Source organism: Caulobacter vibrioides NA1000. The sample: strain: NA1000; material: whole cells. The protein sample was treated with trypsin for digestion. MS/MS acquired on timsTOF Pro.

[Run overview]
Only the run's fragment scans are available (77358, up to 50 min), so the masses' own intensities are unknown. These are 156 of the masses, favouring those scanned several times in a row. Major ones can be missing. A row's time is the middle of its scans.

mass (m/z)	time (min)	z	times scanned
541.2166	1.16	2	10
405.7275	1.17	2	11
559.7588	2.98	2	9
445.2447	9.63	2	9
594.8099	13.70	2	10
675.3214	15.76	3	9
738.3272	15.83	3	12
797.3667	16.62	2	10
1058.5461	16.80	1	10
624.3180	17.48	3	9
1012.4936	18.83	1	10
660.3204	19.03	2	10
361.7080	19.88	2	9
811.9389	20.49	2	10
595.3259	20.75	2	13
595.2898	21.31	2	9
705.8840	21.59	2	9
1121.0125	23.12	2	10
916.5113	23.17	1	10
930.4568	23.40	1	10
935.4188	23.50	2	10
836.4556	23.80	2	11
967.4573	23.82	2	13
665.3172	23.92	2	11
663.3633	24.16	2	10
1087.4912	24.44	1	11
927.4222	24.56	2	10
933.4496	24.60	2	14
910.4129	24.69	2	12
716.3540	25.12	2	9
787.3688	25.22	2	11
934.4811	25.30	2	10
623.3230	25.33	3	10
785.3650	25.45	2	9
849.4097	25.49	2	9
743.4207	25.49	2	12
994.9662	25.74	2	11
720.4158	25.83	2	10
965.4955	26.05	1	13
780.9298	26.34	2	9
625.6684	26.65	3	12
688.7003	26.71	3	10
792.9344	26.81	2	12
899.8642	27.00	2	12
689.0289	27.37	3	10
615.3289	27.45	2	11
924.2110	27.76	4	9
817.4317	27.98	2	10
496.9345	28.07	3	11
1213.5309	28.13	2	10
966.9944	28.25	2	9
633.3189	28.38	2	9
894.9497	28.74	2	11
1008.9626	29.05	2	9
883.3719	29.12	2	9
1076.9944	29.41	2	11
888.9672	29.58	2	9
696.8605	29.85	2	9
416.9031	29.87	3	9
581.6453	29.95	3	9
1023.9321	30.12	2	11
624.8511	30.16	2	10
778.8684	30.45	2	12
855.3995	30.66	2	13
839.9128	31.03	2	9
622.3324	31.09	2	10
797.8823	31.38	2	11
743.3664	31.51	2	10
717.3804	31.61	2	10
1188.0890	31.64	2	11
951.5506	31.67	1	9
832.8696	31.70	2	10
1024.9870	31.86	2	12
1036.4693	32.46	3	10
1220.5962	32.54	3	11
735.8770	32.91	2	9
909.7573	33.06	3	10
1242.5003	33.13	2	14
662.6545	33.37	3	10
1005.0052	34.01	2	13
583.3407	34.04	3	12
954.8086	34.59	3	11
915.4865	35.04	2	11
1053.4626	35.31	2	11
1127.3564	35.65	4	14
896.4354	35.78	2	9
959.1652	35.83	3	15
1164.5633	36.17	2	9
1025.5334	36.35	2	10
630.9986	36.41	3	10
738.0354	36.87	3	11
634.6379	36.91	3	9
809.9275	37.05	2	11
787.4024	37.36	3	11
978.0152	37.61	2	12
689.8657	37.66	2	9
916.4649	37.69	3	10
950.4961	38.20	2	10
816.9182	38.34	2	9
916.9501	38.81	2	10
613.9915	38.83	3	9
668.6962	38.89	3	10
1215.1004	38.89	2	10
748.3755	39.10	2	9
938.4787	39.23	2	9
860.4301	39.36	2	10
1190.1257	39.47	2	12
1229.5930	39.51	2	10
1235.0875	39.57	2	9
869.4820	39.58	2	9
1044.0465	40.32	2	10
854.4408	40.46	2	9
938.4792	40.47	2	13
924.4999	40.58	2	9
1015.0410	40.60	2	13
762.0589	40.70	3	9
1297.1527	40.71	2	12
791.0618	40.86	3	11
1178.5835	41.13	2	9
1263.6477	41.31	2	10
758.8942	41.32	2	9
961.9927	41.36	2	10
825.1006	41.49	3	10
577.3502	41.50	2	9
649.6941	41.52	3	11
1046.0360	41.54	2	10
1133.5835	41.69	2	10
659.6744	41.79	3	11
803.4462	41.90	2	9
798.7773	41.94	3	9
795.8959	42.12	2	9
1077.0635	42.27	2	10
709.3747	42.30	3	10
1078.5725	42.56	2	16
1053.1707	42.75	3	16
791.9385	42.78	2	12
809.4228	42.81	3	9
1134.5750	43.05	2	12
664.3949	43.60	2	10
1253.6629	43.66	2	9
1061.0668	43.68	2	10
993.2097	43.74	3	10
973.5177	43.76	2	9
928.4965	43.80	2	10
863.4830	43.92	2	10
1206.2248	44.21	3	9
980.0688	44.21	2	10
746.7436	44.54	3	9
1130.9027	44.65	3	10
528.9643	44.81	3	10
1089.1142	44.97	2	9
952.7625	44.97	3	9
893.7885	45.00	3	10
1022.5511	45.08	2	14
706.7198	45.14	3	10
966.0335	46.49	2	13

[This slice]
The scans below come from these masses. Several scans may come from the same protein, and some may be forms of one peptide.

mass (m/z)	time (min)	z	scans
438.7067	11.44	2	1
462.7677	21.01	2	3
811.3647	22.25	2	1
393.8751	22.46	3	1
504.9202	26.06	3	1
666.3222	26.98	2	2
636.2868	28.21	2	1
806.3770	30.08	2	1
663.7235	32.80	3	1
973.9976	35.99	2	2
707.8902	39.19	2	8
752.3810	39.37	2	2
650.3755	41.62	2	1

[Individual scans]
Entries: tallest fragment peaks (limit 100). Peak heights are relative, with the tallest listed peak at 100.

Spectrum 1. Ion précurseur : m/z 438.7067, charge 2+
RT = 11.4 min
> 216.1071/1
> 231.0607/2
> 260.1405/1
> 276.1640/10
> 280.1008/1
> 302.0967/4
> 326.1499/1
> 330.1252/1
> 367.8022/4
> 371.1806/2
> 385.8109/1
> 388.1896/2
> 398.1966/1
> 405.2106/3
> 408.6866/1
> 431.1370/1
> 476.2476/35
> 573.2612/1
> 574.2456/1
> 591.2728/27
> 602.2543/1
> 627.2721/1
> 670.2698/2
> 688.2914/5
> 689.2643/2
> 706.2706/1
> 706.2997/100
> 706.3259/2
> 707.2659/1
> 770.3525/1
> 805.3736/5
Possible identities:
* AVDDAETR - 0.99
Protein: Cytochrome c-type biogenesis protein ccmI (CCNA_02850, A0A0H3CBP2)
Fragment matches: 276.1640 y2; 405.2106 y3; 476.2476 y4; 591.2728 y5; 706.2997 y6; 805.3736 y7; 573.2612 y5-H2O; 574.2456 y5-NH3; 688.2914 y6-H2O; 689.2643 y6-NH3; 231.0607 internal DD; 302.0967 internal DDA

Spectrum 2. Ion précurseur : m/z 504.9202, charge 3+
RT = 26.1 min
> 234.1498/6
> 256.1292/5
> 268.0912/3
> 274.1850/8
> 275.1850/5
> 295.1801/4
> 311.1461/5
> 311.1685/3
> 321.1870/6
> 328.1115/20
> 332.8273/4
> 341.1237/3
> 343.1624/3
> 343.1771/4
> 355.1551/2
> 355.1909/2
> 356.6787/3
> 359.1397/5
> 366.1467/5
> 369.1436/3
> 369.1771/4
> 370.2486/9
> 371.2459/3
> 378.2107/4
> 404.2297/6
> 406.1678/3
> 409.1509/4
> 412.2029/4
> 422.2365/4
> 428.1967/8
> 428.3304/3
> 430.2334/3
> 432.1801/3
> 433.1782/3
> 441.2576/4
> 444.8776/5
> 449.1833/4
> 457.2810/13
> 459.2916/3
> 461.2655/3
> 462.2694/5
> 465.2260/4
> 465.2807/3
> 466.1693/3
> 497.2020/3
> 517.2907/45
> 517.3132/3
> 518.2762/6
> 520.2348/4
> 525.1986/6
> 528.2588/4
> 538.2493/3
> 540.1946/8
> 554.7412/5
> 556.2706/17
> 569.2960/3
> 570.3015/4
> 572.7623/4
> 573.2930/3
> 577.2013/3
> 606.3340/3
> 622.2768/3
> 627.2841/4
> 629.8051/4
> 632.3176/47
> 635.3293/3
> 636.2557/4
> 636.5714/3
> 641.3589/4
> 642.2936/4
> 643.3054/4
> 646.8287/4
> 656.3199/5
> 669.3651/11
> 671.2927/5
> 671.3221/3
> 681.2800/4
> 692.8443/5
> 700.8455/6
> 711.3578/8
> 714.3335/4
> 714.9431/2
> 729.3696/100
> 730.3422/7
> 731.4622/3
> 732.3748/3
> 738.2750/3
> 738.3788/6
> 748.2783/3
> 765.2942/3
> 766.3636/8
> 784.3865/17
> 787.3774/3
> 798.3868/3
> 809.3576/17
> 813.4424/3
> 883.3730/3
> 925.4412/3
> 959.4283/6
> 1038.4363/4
Possible identities:
* LKQSPDDPDGWVR - 0.99
Protein: Cytochrome c-type biogenesis protein ccmI (CCNA_02850, A0A0H3CBP2)
Fragment matches: 274.1850 y2; 517.2907 y4; 632.3176 y5; 729.3696 y6; 959.4283 y8; 370.2486 b3; 457.2810 b4; 669.3651 b6; 784.3865 b7; 711.3578 y6-H2O; 356.6787 y6-NH3^2; 520.2348 y9-NH3^2; 627.2841 y11-H2O^2; 766.3636 b7-H2O; 343.1771 internal GWV; 359.1397 internal DGW; 540.1946 internal PDDPD

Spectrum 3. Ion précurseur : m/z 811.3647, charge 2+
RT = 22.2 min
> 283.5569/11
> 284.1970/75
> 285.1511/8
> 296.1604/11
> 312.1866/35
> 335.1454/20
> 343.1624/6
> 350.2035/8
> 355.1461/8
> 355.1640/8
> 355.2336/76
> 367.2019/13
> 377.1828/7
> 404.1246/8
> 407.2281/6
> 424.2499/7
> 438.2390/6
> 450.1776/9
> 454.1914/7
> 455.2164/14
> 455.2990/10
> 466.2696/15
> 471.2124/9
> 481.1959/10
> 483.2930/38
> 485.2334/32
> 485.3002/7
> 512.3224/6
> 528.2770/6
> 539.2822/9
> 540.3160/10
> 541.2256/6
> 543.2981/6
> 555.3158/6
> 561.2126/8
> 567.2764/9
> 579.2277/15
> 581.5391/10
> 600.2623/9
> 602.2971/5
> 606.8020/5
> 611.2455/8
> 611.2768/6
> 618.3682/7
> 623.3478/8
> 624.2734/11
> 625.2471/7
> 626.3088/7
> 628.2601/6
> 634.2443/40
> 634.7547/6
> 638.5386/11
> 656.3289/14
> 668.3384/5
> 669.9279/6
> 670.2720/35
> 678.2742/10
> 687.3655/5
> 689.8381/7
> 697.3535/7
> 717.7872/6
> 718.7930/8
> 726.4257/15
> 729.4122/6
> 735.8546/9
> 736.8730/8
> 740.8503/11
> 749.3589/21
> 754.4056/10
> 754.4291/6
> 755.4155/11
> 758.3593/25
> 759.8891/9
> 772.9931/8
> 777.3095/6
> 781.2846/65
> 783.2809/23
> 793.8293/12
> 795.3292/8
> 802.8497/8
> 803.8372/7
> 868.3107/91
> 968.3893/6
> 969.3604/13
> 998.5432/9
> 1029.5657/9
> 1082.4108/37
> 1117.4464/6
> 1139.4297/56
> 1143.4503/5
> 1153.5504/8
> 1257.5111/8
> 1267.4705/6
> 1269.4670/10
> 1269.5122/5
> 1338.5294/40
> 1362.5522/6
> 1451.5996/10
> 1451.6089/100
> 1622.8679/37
Possible identities:
* AVLAQGDVSSDEDC[Carbamidomethyl]R - 0.99
Protein: D-xylose 1-dehydrogenase (CCNA_02738, A0A0H3C9W0)
Fragment matches: 335.1454 y2; 450.1776 y3; 579.2277 y4; 781.2846 y6; 868.3107 y7; 1082.4108 y9; 1139.4297 y10; 1267.4705 y11; 634.2443 y11^2; 1338.5294 y12; 1451.6089 y13; 284.1970 b3; 355.2336 b4; 483.2930 b5; 540.3160 b6; 754.4056 b8; 561.2126 y4-H2O; 625.2471 y11-H2O^2; 717.7872 y13-NH3^2; 466.2696 b5-NH3; 455.2990 a5; 512.3224 a6; 802.8497 parent-NH3^2

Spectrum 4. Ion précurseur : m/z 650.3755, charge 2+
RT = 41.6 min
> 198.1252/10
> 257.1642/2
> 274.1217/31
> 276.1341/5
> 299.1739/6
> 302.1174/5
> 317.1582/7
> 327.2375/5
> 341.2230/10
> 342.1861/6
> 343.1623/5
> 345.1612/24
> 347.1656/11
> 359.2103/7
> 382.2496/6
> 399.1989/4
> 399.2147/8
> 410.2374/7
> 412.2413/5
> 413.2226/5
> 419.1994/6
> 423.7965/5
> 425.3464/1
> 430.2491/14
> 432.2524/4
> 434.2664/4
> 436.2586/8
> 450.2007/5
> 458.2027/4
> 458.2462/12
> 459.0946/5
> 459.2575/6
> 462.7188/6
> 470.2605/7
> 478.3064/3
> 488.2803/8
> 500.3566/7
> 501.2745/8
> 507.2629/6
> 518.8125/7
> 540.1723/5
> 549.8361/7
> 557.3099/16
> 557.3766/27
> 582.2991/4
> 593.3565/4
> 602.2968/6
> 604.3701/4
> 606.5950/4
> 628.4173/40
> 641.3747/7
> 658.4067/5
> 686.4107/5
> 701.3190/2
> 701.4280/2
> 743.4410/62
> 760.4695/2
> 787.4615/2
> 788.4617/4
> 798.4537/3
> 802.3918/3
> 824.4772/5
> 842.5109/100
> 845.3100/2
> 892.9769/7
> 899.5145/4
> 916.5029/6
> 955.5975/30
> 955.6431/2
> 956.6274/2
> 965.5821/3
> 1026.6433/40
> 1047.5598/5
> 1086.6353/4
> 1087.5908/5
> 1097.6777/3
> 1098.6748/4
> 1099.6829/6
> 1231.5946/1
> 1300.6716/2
Possible identities:
* AMAALVDAGLIVR - 0.99
Protein: Histidine utilization repressor (CCNA_01013, A0A0H3C748)
Fragment matches: 500.3566 y4; 557.3766 y5; 628.4173 y6; 743.4410 y7; 842.5109 y8; 955.5975 y9; 478.3064 y9^2; 1026.6433 y10; 1097.6777 y11; 274.1217 b3; 345.1612 b4; 458.2462 b5; 557.3099 b6; 257.1642 y2-NH3; 430.2491 a5; 641.3747 parent-H2O^2; 343.1623 internal VDAG; 1098.6748 y11+i

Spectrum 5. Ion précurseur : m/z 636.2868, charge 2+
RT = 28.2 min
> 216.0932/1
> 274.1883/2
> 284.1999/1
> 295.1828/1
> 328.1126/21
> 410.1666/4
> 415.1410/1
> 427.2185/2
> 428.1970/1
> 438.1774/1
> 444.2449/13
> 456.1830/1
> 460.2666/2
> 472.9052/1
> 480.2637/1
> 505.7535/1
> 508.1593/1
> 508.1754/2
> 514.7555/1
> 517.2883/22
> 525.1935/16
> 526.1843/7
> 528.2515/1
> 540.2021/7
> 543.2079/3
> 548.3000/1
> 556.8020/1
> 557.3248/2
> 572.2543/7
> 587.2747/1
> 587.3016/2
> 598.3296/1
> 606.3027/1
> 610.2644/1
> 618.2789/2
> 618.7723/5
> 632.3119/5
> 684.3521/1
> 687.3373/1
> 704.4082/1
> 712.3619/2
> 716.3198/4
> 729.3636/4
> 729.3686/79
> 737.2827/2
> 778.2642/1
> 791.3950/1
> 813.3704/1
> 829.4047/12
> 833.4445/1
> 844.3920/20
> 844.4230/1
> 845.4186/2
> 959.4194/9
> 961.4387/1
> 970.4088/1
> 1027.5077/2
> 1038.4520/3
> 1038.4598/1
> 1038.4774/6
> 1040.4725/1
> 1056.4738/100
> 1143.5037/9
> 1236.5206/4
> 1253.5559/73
Relative to scan 2, this peptide measures about 241.18 Da lighter. Shared peaks include scan 2's y2, y4, y5, y6 and y8. Shifted by that mass: that scan's b7 to 543.2079 (b5 here).
Possible identities:
* QSPDDPDGWVR - 0.99
Protein: Cytochrome c-type biogenesis protein ccmI (CCNA_02850, A0A0H3CBP2)
Fragment matches: 274.1883 y2; 460.2666 y3; 517.2883 y4; 632.3119 y5; 729.3686 y6; 844.3920 y7; 959.4194 y8; 1056.4738 y9; 1143.5037 y10; 572.2543 y10^2; 543.2079 b5; 1038.4598 y9-H2O; 410.1666 b4-H2O; 525.1935 b5-H2O; 526.1843 b5-NH3; 328.1126 internal PDD

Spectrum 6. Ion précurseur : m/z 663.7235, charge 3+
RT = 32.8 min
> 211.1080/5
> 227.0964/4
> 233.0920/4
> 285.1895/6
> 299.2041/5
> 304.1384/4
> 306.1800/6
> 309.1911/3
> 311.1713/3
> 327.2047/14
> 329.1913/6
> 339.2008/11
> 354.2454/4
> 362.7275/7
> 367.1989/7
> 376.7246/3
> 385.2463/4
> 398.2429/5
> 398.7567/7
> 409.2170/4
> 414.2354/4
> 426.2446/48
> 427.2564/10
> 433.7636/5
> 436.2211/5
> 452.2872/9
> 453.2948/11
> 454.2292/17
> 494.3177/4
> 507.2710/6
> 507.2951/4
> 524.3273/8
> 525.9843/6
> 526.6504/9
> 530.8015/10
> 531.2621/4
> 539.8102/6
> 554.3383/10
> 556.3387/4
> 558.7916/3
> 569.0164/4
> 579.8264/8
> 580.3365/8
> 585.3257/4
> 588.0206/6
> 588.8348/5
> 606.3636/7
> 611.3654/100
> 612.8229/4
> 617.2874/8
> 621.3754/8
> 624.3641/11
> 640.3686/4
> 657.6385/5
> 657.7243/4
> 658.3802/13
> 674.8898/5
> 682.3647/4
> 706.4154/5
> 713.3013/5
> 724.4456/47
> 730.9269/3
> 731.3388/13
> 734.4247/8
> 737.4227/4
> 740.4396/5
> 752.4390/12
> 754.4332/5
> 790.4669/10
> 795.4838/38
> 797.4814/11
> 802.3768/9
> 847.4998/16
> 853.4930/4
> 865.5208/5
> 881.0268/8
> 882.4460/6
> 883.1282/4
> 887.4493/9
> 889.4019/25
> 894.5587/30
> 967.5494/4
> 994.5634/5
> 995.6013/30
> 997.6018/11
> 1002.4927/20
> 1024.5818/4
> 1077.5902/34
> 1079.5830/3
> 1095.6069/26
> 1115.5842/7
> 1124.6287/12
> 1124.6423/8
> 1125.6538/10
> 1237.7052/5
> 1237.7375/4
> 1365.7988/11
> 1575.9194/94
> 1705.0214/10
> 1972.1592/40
Possible identities:
* EVGKPLQIETVAIGKPGPR - 0.99
Protein: NAD/mycothiol-dependent formaldehyde dehydrogenase (CCNA_03124, A0A0H3CBH0)
Fragment matches: 329.1913 y3; 426.2446 y4; 554.3383 y5; 611.3654 y6; 306.1800 y6^2; 724.4456 y7; 362.7275 y7^2; 795.4838 y8; 398.2429 y8^2; 894.5587 y9; 995.6013 y10; 1124.6423 y11; 1237.7375 y12; 1365.7988 y13; 1575.9194 y15; 881.0268 y17^2; 414.2354 b4; 624.3641 b6; 752.4390 b7; 376.7246 b7^2; 865.5208 b8; 994.5634 b9; 1095.6069 b10; 409.2170 y4-NH3; 674.8898 y13-NH3^2; 730.9269 y14-H2O^2; 211.1080 b2-H2O; 606.3636 b6-H2O; 734.4247 b7-H2O; 847.4998 b8-H2O; 1077.5902 b10-H2O; 588.8348 b11-H2O^2; 657.7243 parent-H2O^3; 339.2008 internal PLQ; 385.2463 internal TVAI; 452.2872 internal PLQI; 1125.6538 y11+i

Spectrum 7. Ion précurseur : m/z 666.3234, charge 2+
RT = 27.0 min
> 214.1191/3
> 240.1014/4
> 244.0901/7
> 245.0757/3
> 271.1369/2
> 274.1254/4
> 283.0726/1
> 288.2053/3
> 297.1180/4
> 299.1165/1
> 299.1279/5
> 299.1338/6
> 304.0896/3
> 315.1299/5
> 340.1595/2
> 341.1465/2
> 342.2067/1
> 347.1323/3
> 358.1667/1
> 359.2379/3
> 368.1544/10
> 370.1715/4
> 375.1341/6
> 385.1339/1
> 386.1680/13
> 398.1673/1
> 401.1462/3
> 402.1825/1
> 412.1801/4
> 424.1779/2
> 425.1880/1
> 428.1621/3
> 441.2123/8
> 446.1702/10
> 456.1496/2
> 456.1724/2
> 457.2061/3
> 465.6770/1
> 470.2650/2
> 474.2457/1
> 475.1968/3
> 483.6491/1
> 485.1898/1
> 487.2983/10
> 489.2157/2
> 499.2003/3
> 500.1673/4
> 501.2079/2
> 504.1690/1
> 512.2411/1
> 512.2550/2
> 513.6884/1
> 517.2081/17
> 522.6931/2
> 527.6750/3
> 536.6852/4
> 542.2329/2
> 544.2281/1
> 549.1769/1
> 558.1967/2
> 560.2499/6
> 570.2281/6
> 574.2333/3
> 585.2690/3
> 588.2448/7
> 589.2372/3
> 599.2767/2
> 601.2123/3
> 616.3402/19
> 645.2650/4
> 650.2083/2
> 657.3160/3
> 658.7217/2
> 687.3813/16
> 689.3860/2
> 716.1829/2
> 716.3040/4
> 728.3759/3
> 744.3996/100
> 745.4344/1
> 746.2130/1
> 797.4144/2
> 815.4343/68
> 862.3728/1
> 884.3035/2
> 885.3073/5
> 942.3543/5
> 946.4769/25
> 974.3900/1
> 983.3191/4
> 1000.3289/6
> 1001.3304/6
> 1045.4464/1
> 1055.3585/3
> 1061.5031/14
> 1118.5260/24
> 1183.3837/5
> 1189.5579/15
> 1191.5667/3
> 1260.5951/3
Possible identities:
* AAAGDMAGAEQALR - 0.99
Protein: Cytochrome c-type biogenesis protein ccmI (CCNA_02850, A0A0H3CBP2)
Fragment matches: 288.2053 y2; 359.2379 y3; 487.2983 y4; 616.3402 y5; 687.3813 y6; 744.3996 y7; 815.4343 y8; 946.4769 y9; 1061.5031 y10; 1118.5260 y11; 1189.5579 y12; 1260.5951 y13; 214.1191 b3; 271.1369 b4; 386.1680 b5; 517.2081 b6; 588.2448 b7; 645.2650 b8; 716.3040 b9; 368.1544 b5-H2O; 499.2003 b6-H2O; 570.2281 b7-H2O; 489.2157 a6; 560.2499 a7; 657.3160 parent-H2O^2; 315.1299 internal AAGD; 375.1341 internal AGDM

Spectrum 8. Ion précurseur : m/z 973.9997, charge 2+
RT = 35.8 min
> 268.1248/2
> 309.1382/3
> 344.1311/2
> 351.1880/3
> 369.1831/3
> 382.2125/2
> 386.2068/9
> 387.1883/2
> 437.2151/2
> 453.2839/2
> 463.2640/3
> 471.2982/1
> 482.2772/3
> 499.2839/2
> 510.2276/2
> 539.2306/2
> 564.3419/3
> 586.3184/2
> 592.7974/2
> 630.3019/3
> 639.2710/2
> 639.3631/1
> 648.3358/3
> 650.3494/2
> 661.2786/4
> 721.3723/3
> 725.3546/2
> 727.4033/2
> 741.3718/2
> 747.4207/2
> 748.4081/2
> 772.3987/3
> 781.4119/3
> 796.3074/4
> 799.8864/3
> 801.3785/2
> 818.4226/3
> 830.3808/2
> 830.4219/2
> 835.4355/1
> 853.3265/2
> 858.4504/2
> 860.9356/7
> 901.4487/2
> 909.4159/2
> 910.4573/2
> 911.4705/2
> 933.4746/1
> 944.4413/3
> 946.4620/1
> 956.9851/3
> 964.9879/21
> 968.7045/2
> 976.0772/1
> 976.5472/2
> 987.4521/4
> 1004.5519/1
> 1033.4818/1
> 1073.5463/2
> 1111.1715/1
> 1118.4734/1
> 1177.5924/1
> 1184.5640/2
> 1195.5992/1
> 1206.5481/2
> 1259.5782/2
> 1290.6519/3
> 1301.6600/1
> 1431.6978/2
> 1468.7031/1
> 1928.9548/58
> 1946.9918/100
Possible identities: no peptide assigned

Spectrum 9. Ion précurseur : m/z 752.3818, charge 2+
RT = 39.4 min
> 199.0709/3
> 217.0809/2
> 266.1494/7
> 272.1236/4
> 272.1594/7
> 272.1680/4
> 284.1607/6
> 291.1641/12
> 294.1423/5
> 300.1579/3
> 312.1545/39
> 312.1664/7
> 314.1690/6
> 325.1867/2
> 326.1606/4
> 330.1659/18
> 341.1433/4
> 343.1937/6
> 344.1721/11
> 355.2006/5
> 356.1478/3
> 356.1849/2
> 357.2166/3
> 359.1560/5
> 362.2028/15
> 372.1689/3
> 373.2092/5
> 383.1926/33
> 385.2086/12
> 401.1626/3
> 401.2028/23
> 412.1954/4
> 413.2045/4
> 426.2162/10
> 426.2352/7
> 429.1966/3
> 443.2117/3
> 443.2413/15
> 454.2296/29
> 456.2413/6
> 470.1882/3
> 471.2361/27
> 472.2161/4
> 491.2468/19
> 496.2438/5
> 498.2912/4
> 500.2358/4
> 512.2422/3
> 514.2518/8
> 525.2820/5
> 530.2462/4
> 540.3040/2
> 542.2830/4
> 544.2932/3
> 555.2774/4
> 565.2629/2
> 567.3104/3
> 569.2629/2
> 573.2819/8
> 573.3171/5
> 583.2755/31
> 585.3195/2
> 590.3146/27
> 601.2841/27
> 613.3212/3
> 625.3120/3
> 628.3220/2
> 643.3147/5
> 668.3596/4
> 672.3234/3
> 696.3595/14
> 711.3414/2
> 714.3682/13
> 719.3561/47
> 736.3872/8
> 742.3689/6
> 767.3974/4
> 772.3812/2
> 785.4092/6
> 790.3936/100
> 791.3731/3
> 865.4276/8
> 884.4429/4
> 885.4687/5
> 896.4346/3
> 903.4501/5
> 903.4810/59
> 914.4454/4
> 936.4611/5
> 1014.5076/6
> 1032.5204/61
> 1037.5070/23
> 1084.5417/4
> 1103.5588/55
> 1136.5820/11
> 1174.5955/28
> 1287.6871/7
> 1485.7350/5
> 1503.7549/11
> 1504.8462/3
Possible identities:
* ESLAAEIAEVEASGK - 0.99
Protein: Cytochrome c-type biogenesis protein ccmI (CCNA_02850, A0A0H3CBP2)
Fragment matches: 291.1641 y3; 362.2028 y4; 491.2468 y5; 590.3146 y6; 719.3561 y7; 790.3936 y8; 903.4810 y9; 1032.5204 y10; 1103.5588 y11; 1174.5955 y12; 1287.6871 y13; 217.0809 b2; 330.1659 b3; 401.2028 b4; 601.2841 b6; 714.3682 b7; 785.4092 b8; 914.4454 b9; 573.2819 y6-NH3; 772.3812 y8-H2O; 885.4687 y9-H2O; 443.2413 y9-H2O^2; 1014.5076 y10-H2O; 199.0709 b2-H2O; 312.1545 b3-H2O; 383.1926 b4-H2O; 454.2296 b5-H2O; 583.2755 b6-H2O; 696.3595 b7-H2O; 767.3974 b8-H2O; 896.4346 b9-H2O; 373.2092 a4; 1503.7549 parent; 272.1236 internal AAE; 272.1594 internal SLA; 300.1579 internal AEV; 314.1690 internal AEI; 385.2086 internal LAAE; 429.1966 internal AEVE; 443.2117 internal EIAE

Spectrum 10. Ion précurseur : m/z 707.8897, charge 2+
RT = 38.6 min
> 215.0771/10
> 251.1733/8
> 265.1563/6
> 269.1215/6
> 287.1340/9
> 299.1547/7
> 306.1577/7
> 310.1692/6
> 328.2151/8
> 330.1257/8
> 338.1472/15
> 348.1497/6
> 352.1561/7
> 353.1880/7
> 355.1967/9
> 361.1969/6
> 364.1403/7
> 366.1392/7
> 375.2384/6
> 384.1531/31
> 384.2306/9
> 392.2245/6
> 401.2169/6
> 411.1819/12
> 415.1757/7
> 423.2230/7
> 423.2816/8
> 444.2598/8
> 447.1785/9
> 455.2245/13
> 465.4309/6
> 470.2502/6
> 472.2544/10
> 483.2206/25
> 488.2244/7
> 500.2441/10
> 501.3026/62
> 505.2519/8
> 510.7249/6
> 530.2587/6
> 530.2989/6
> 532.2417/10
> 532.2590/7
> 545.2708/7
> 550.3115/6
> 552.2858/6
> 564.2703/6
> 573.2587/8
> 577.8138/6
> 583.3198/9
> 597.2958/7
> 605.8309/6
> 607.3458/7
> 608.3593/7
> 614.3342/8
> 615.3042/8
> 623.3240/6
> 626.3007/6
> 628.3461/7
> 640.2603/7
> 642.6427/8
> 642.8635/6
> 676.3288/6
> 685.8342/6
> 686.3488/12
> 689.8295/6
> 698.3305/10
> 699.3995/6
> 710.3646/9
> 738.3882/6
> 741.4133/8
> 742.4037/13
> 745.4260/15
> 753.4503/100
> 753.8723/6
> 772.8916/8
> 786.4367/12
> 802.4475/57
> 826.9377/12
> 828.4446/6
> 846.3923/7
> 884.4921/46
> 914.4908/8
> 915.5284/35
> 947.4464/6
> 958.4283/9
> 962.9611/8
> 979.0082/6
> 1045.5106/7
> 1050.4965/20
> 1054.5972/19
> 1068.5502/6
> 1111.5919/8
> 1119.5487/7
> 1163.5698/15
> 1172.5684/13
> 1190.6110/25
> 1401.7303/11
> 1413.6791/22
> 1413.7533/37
Possible identities:
* GGTANVIGMIPVGTK - 0.90
Protein: NAD/mycothiol-dependent formaldehyde dehydrogenase (CCNA_03124, A0A0H3CBH0)
Fragment matches: 501.3026 y5; 745.4260 y7; 802.4475 y8; 915.5284 y9; 287.1340 b4; 500.2441 b6; 269.1215 b4-H2O; 384.1531 b5-NH3; 483.2206 b6-NH3; 355.1967 internal PVGT
Apparently also in the isolation window: MTEGLMPPEVLAK [z=2] - 532.2417 b5; 753.4503 y7; 884.4921 y8; 1054.5972 y10

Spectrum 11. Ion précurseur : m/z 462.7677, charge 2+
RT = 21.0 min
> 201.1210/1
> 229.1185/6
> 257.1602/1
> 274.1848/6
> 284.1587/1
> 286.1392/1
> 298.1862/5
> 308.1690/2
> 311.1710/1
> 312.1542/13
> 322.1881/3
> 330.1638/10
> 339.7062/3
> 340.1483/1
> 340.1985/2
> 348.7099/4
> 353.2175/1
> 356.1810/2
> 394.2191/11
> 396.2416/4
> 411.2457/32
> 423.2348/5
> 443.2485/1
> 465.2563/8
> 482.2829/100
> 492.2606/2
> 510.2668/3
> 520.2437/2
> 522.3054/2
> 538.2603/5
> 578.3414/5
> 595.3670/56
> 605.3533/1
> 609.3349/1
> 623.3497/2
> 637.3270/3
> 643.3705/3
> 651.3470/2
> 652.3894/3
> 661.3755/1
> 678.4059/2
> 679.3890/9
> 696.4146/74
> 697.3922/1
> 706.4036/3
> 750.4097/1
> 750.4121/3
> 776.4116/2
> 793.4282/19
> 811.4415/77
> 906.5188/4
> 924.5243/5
Possible identities:
* LDTLAHVR - 0.99
Protein: Biotin synthase (bioB, B8H640)
Fragment matches: 274.1848 y2; 411.2457 y3; 482.2829 y4; 595.3670 y5; 298.1862 y5^2; 696.4146 y6; 348.7099 y6^2; 811.4415 y7; 229.1185 b2; 330.1638 b3; 443.2485 b4; 651.3470 b6; 750.4121 b7; 257.1602 y2-NH3; 394.2191 y3-NH3; 465.2563 y4-NH3; 578.3414 y5-NH3; 678.4059 y6-H2O; 679.3890 y6-NH3; 339.7062 y6-H2O^2; 340.1985 y6-NH3^2; 793.4282 y7-H2O; 312.1542 b3-H2O; 201.1210 a2; 623.3497 a6; 924.5243 parent; 308.1690 internal AHV; 322.1881 internal LAH; 423.2348 internal TLAH

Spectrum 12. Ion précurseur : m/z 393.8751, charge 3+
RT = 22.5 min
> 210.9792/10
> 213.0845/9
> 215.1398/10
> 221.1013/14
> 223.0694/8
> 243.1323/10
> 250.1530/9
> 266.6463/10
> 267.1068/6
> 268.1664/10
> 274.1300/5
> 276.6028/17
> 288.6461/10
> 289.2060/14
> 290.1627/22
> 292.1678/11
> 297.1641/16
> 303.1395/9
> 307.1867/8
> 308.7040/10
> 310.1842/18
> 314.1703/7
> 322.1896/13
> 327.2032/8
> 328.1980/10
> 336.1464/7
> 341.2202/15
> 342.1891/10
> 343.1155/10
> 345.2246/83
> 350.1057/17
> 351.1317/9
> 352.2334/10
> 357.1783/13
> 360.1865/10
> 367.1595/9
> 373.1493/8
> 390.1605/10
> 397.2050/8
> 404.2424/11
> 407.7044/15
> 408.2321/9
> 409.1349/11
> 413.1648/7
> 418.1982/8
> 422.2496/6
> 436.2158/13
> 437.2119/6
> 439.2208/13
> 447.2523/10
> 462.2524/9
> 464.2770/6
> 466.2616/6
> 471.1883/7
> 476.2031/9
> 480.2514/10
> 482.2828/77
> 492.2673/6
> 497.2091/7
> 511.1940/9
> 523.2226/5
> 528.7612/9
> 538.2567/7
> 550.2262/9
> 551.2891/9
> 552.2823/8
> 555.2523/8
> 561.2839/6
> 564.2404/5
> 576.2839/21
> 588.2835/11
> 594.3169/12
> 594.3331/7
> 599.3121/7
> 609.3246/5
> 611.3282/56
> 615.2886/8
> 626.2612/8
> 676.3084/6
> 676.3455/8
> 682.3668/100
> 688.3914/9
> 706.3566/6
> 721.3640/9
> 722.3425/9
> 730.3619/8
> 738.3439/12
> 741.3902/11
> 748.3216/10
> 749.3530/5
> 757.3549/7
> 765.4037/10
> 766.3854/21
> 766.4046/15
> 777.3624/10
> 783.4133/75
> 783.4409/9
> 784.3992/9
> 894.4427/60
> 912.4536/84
Possible identities:
* PGLETAEHGLR - 0.99
Protein: histidine kinase (CCNA_03003, A0A0H3CB64)
Fragment matches: 345.2246 y3; 482.2828 y4; 611.3282 y5; 682.3668 y6; 783.4133 y7; 912.4536 y8; 268.1664 b3; 397.2050 b4; 418.1982 b8^2; 328.1980 y3-NH3; 297.1641 y5-H2O^2; 765.4037 y7-H2O; 766.3854 y7-NH3; 894.4427 y8-H2O; 250.1530 b3-H2O; 480.2514 b5-H2O; 551.2891 b6-H2O; 215.1398 internal LE-CO; 243.1323 internal LE; 267.1068 internal EH; 437.2119 internal EHGL

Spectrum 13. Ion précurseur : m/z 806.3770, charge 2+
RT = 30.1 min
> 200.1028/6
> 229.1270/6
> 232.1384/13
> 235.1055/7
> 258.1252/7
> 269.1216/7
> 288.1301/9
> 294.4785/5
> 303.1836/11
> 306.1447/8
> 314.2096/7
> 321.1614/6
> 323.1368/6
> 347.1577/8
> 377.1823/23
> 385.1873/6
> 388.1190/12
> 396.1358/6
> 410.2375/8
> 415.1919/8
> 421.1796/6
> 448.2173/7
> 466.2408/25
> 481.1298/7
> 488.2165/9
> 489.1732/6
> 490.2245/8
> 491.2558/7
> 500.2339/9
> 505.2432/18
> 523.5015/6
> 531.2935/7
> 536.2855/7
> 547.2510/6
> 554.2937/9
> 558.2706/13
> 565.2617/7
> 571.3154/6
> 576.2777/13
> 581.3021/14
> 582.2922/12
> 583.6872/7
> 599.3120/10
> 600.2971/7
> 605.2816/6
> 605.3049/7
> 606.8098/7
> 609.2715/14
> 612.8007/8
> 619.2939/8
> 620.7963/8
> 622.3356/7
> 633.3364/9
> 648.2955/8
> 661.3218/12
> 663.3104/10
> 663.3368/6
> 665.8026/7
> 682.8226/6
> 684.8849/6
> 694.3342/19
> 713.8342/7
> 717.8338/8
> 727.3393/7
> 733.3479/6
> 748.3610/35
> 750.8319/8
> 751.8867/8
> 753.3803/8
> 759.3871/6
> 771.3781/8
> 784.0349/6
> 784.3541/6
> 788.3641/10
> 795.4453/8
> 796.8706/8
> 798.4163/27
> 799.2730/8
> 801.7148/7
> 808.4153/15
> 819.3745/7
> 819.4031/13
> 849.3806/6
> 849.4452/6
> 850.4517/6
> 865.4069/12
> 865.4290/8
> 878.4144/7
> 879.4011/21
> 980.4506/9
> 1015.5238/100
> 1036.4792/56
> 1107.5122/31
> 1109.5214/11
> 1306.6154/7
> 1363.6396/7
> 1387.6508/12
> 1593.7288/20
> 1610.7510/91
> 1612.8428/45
Possible identities:
* FTGAQASADMTENLR - 0.99
Protein: histidine kinase (CCNA_03003, A0A0H3CB64)
Fragment matches: 531.2935 y4; 878.4144 y7; 1036.4792 y9; 1107.5122 y10; 1306.6154 y12; 1363.6396 y13; 306.1447 b3; 377.1823 b4; 505.2432 b5; 576.2777 b6; 663.3104 b7; 849.3806 b9; 288.1301 b3-H2O; 488.2165 b5-NH3; 558.2706 b6-H2O

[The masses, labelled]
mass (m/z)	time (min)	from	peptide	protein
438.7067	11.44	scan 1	AVDDAETR	Cytochrome c-type biogenesis protein ccmI (A0A0H3CBP2)
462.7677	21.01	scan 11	LDTLAHVR	bioB
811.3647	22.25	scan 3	AVLAQGDVSSDEDC[Carbamidomethyl]R	D-xylose 1-dehydrogenase (A0A0H3C9W0)
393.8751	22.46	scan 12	PGLETAEHGLR	histidine kinase (A0A0H3CB64)
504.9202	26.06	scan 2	LKQSPDDPDGWVR	Cytochrome c-type biogenesis protein ccmI (A0A0H3CBP2)
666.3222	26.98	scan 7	AAAGDMAGAEQALR	Cytochrome c-type biogenesis protein ccmI (A0A0H3CBP2)
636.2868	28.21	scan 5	QSPDDPDGWVR	Cytochrome c-type biogenesis protein ccmI (A0A0H3CBP2)
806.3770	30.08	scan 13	FTGAQASADMTENLR	histidine kinase (A0A0H3CB64)
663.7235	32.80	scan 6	EVGKPLQIETVAIGKPGPR	NAD/mycothiol-dependent formaldehyde dehydrogenase (A0A0H3CBH0)
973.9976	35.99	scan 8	unassigned	-
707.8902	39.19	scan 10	GGTANVIGMIPVGTK	NAD/mycothiol-dependent formaldehyde dehydrogenase (A0A0H3CBH0)
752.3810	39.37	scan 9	ESLAAEIAEVEASGK	Cytochrome c-type biogenesis protein ccmI (A0A0H3CBP2)
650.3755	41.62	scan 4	AMAALVDAGLIVR	Histidine utilization repressor (A0A0H3C748)

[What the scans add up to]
- Scans 1, 2, 5, 7 and 9: 5 peptides of Cytochrome c-type biogenesis protein ccmI (CCNA_02850, A0A0H3CBP2). These scans cover residues 28-35, 166-179, 264-278 and 308-320 of its 370 residues.
- Scans 6 and 10: 2 peptides of NAD/mycothiol-dependent formaldehyde dehydrogenase (CCNA_03124, A0A0H3CBH0). These scans cover residues 8-26 and 277-291 of its 366 residues.
- Scans 12 and 13: 2 peptides of histidine kinase (CCNA_03003, A0A0H3CB64). These scans cover residues 2-12 and 223-237 of its 556 residues.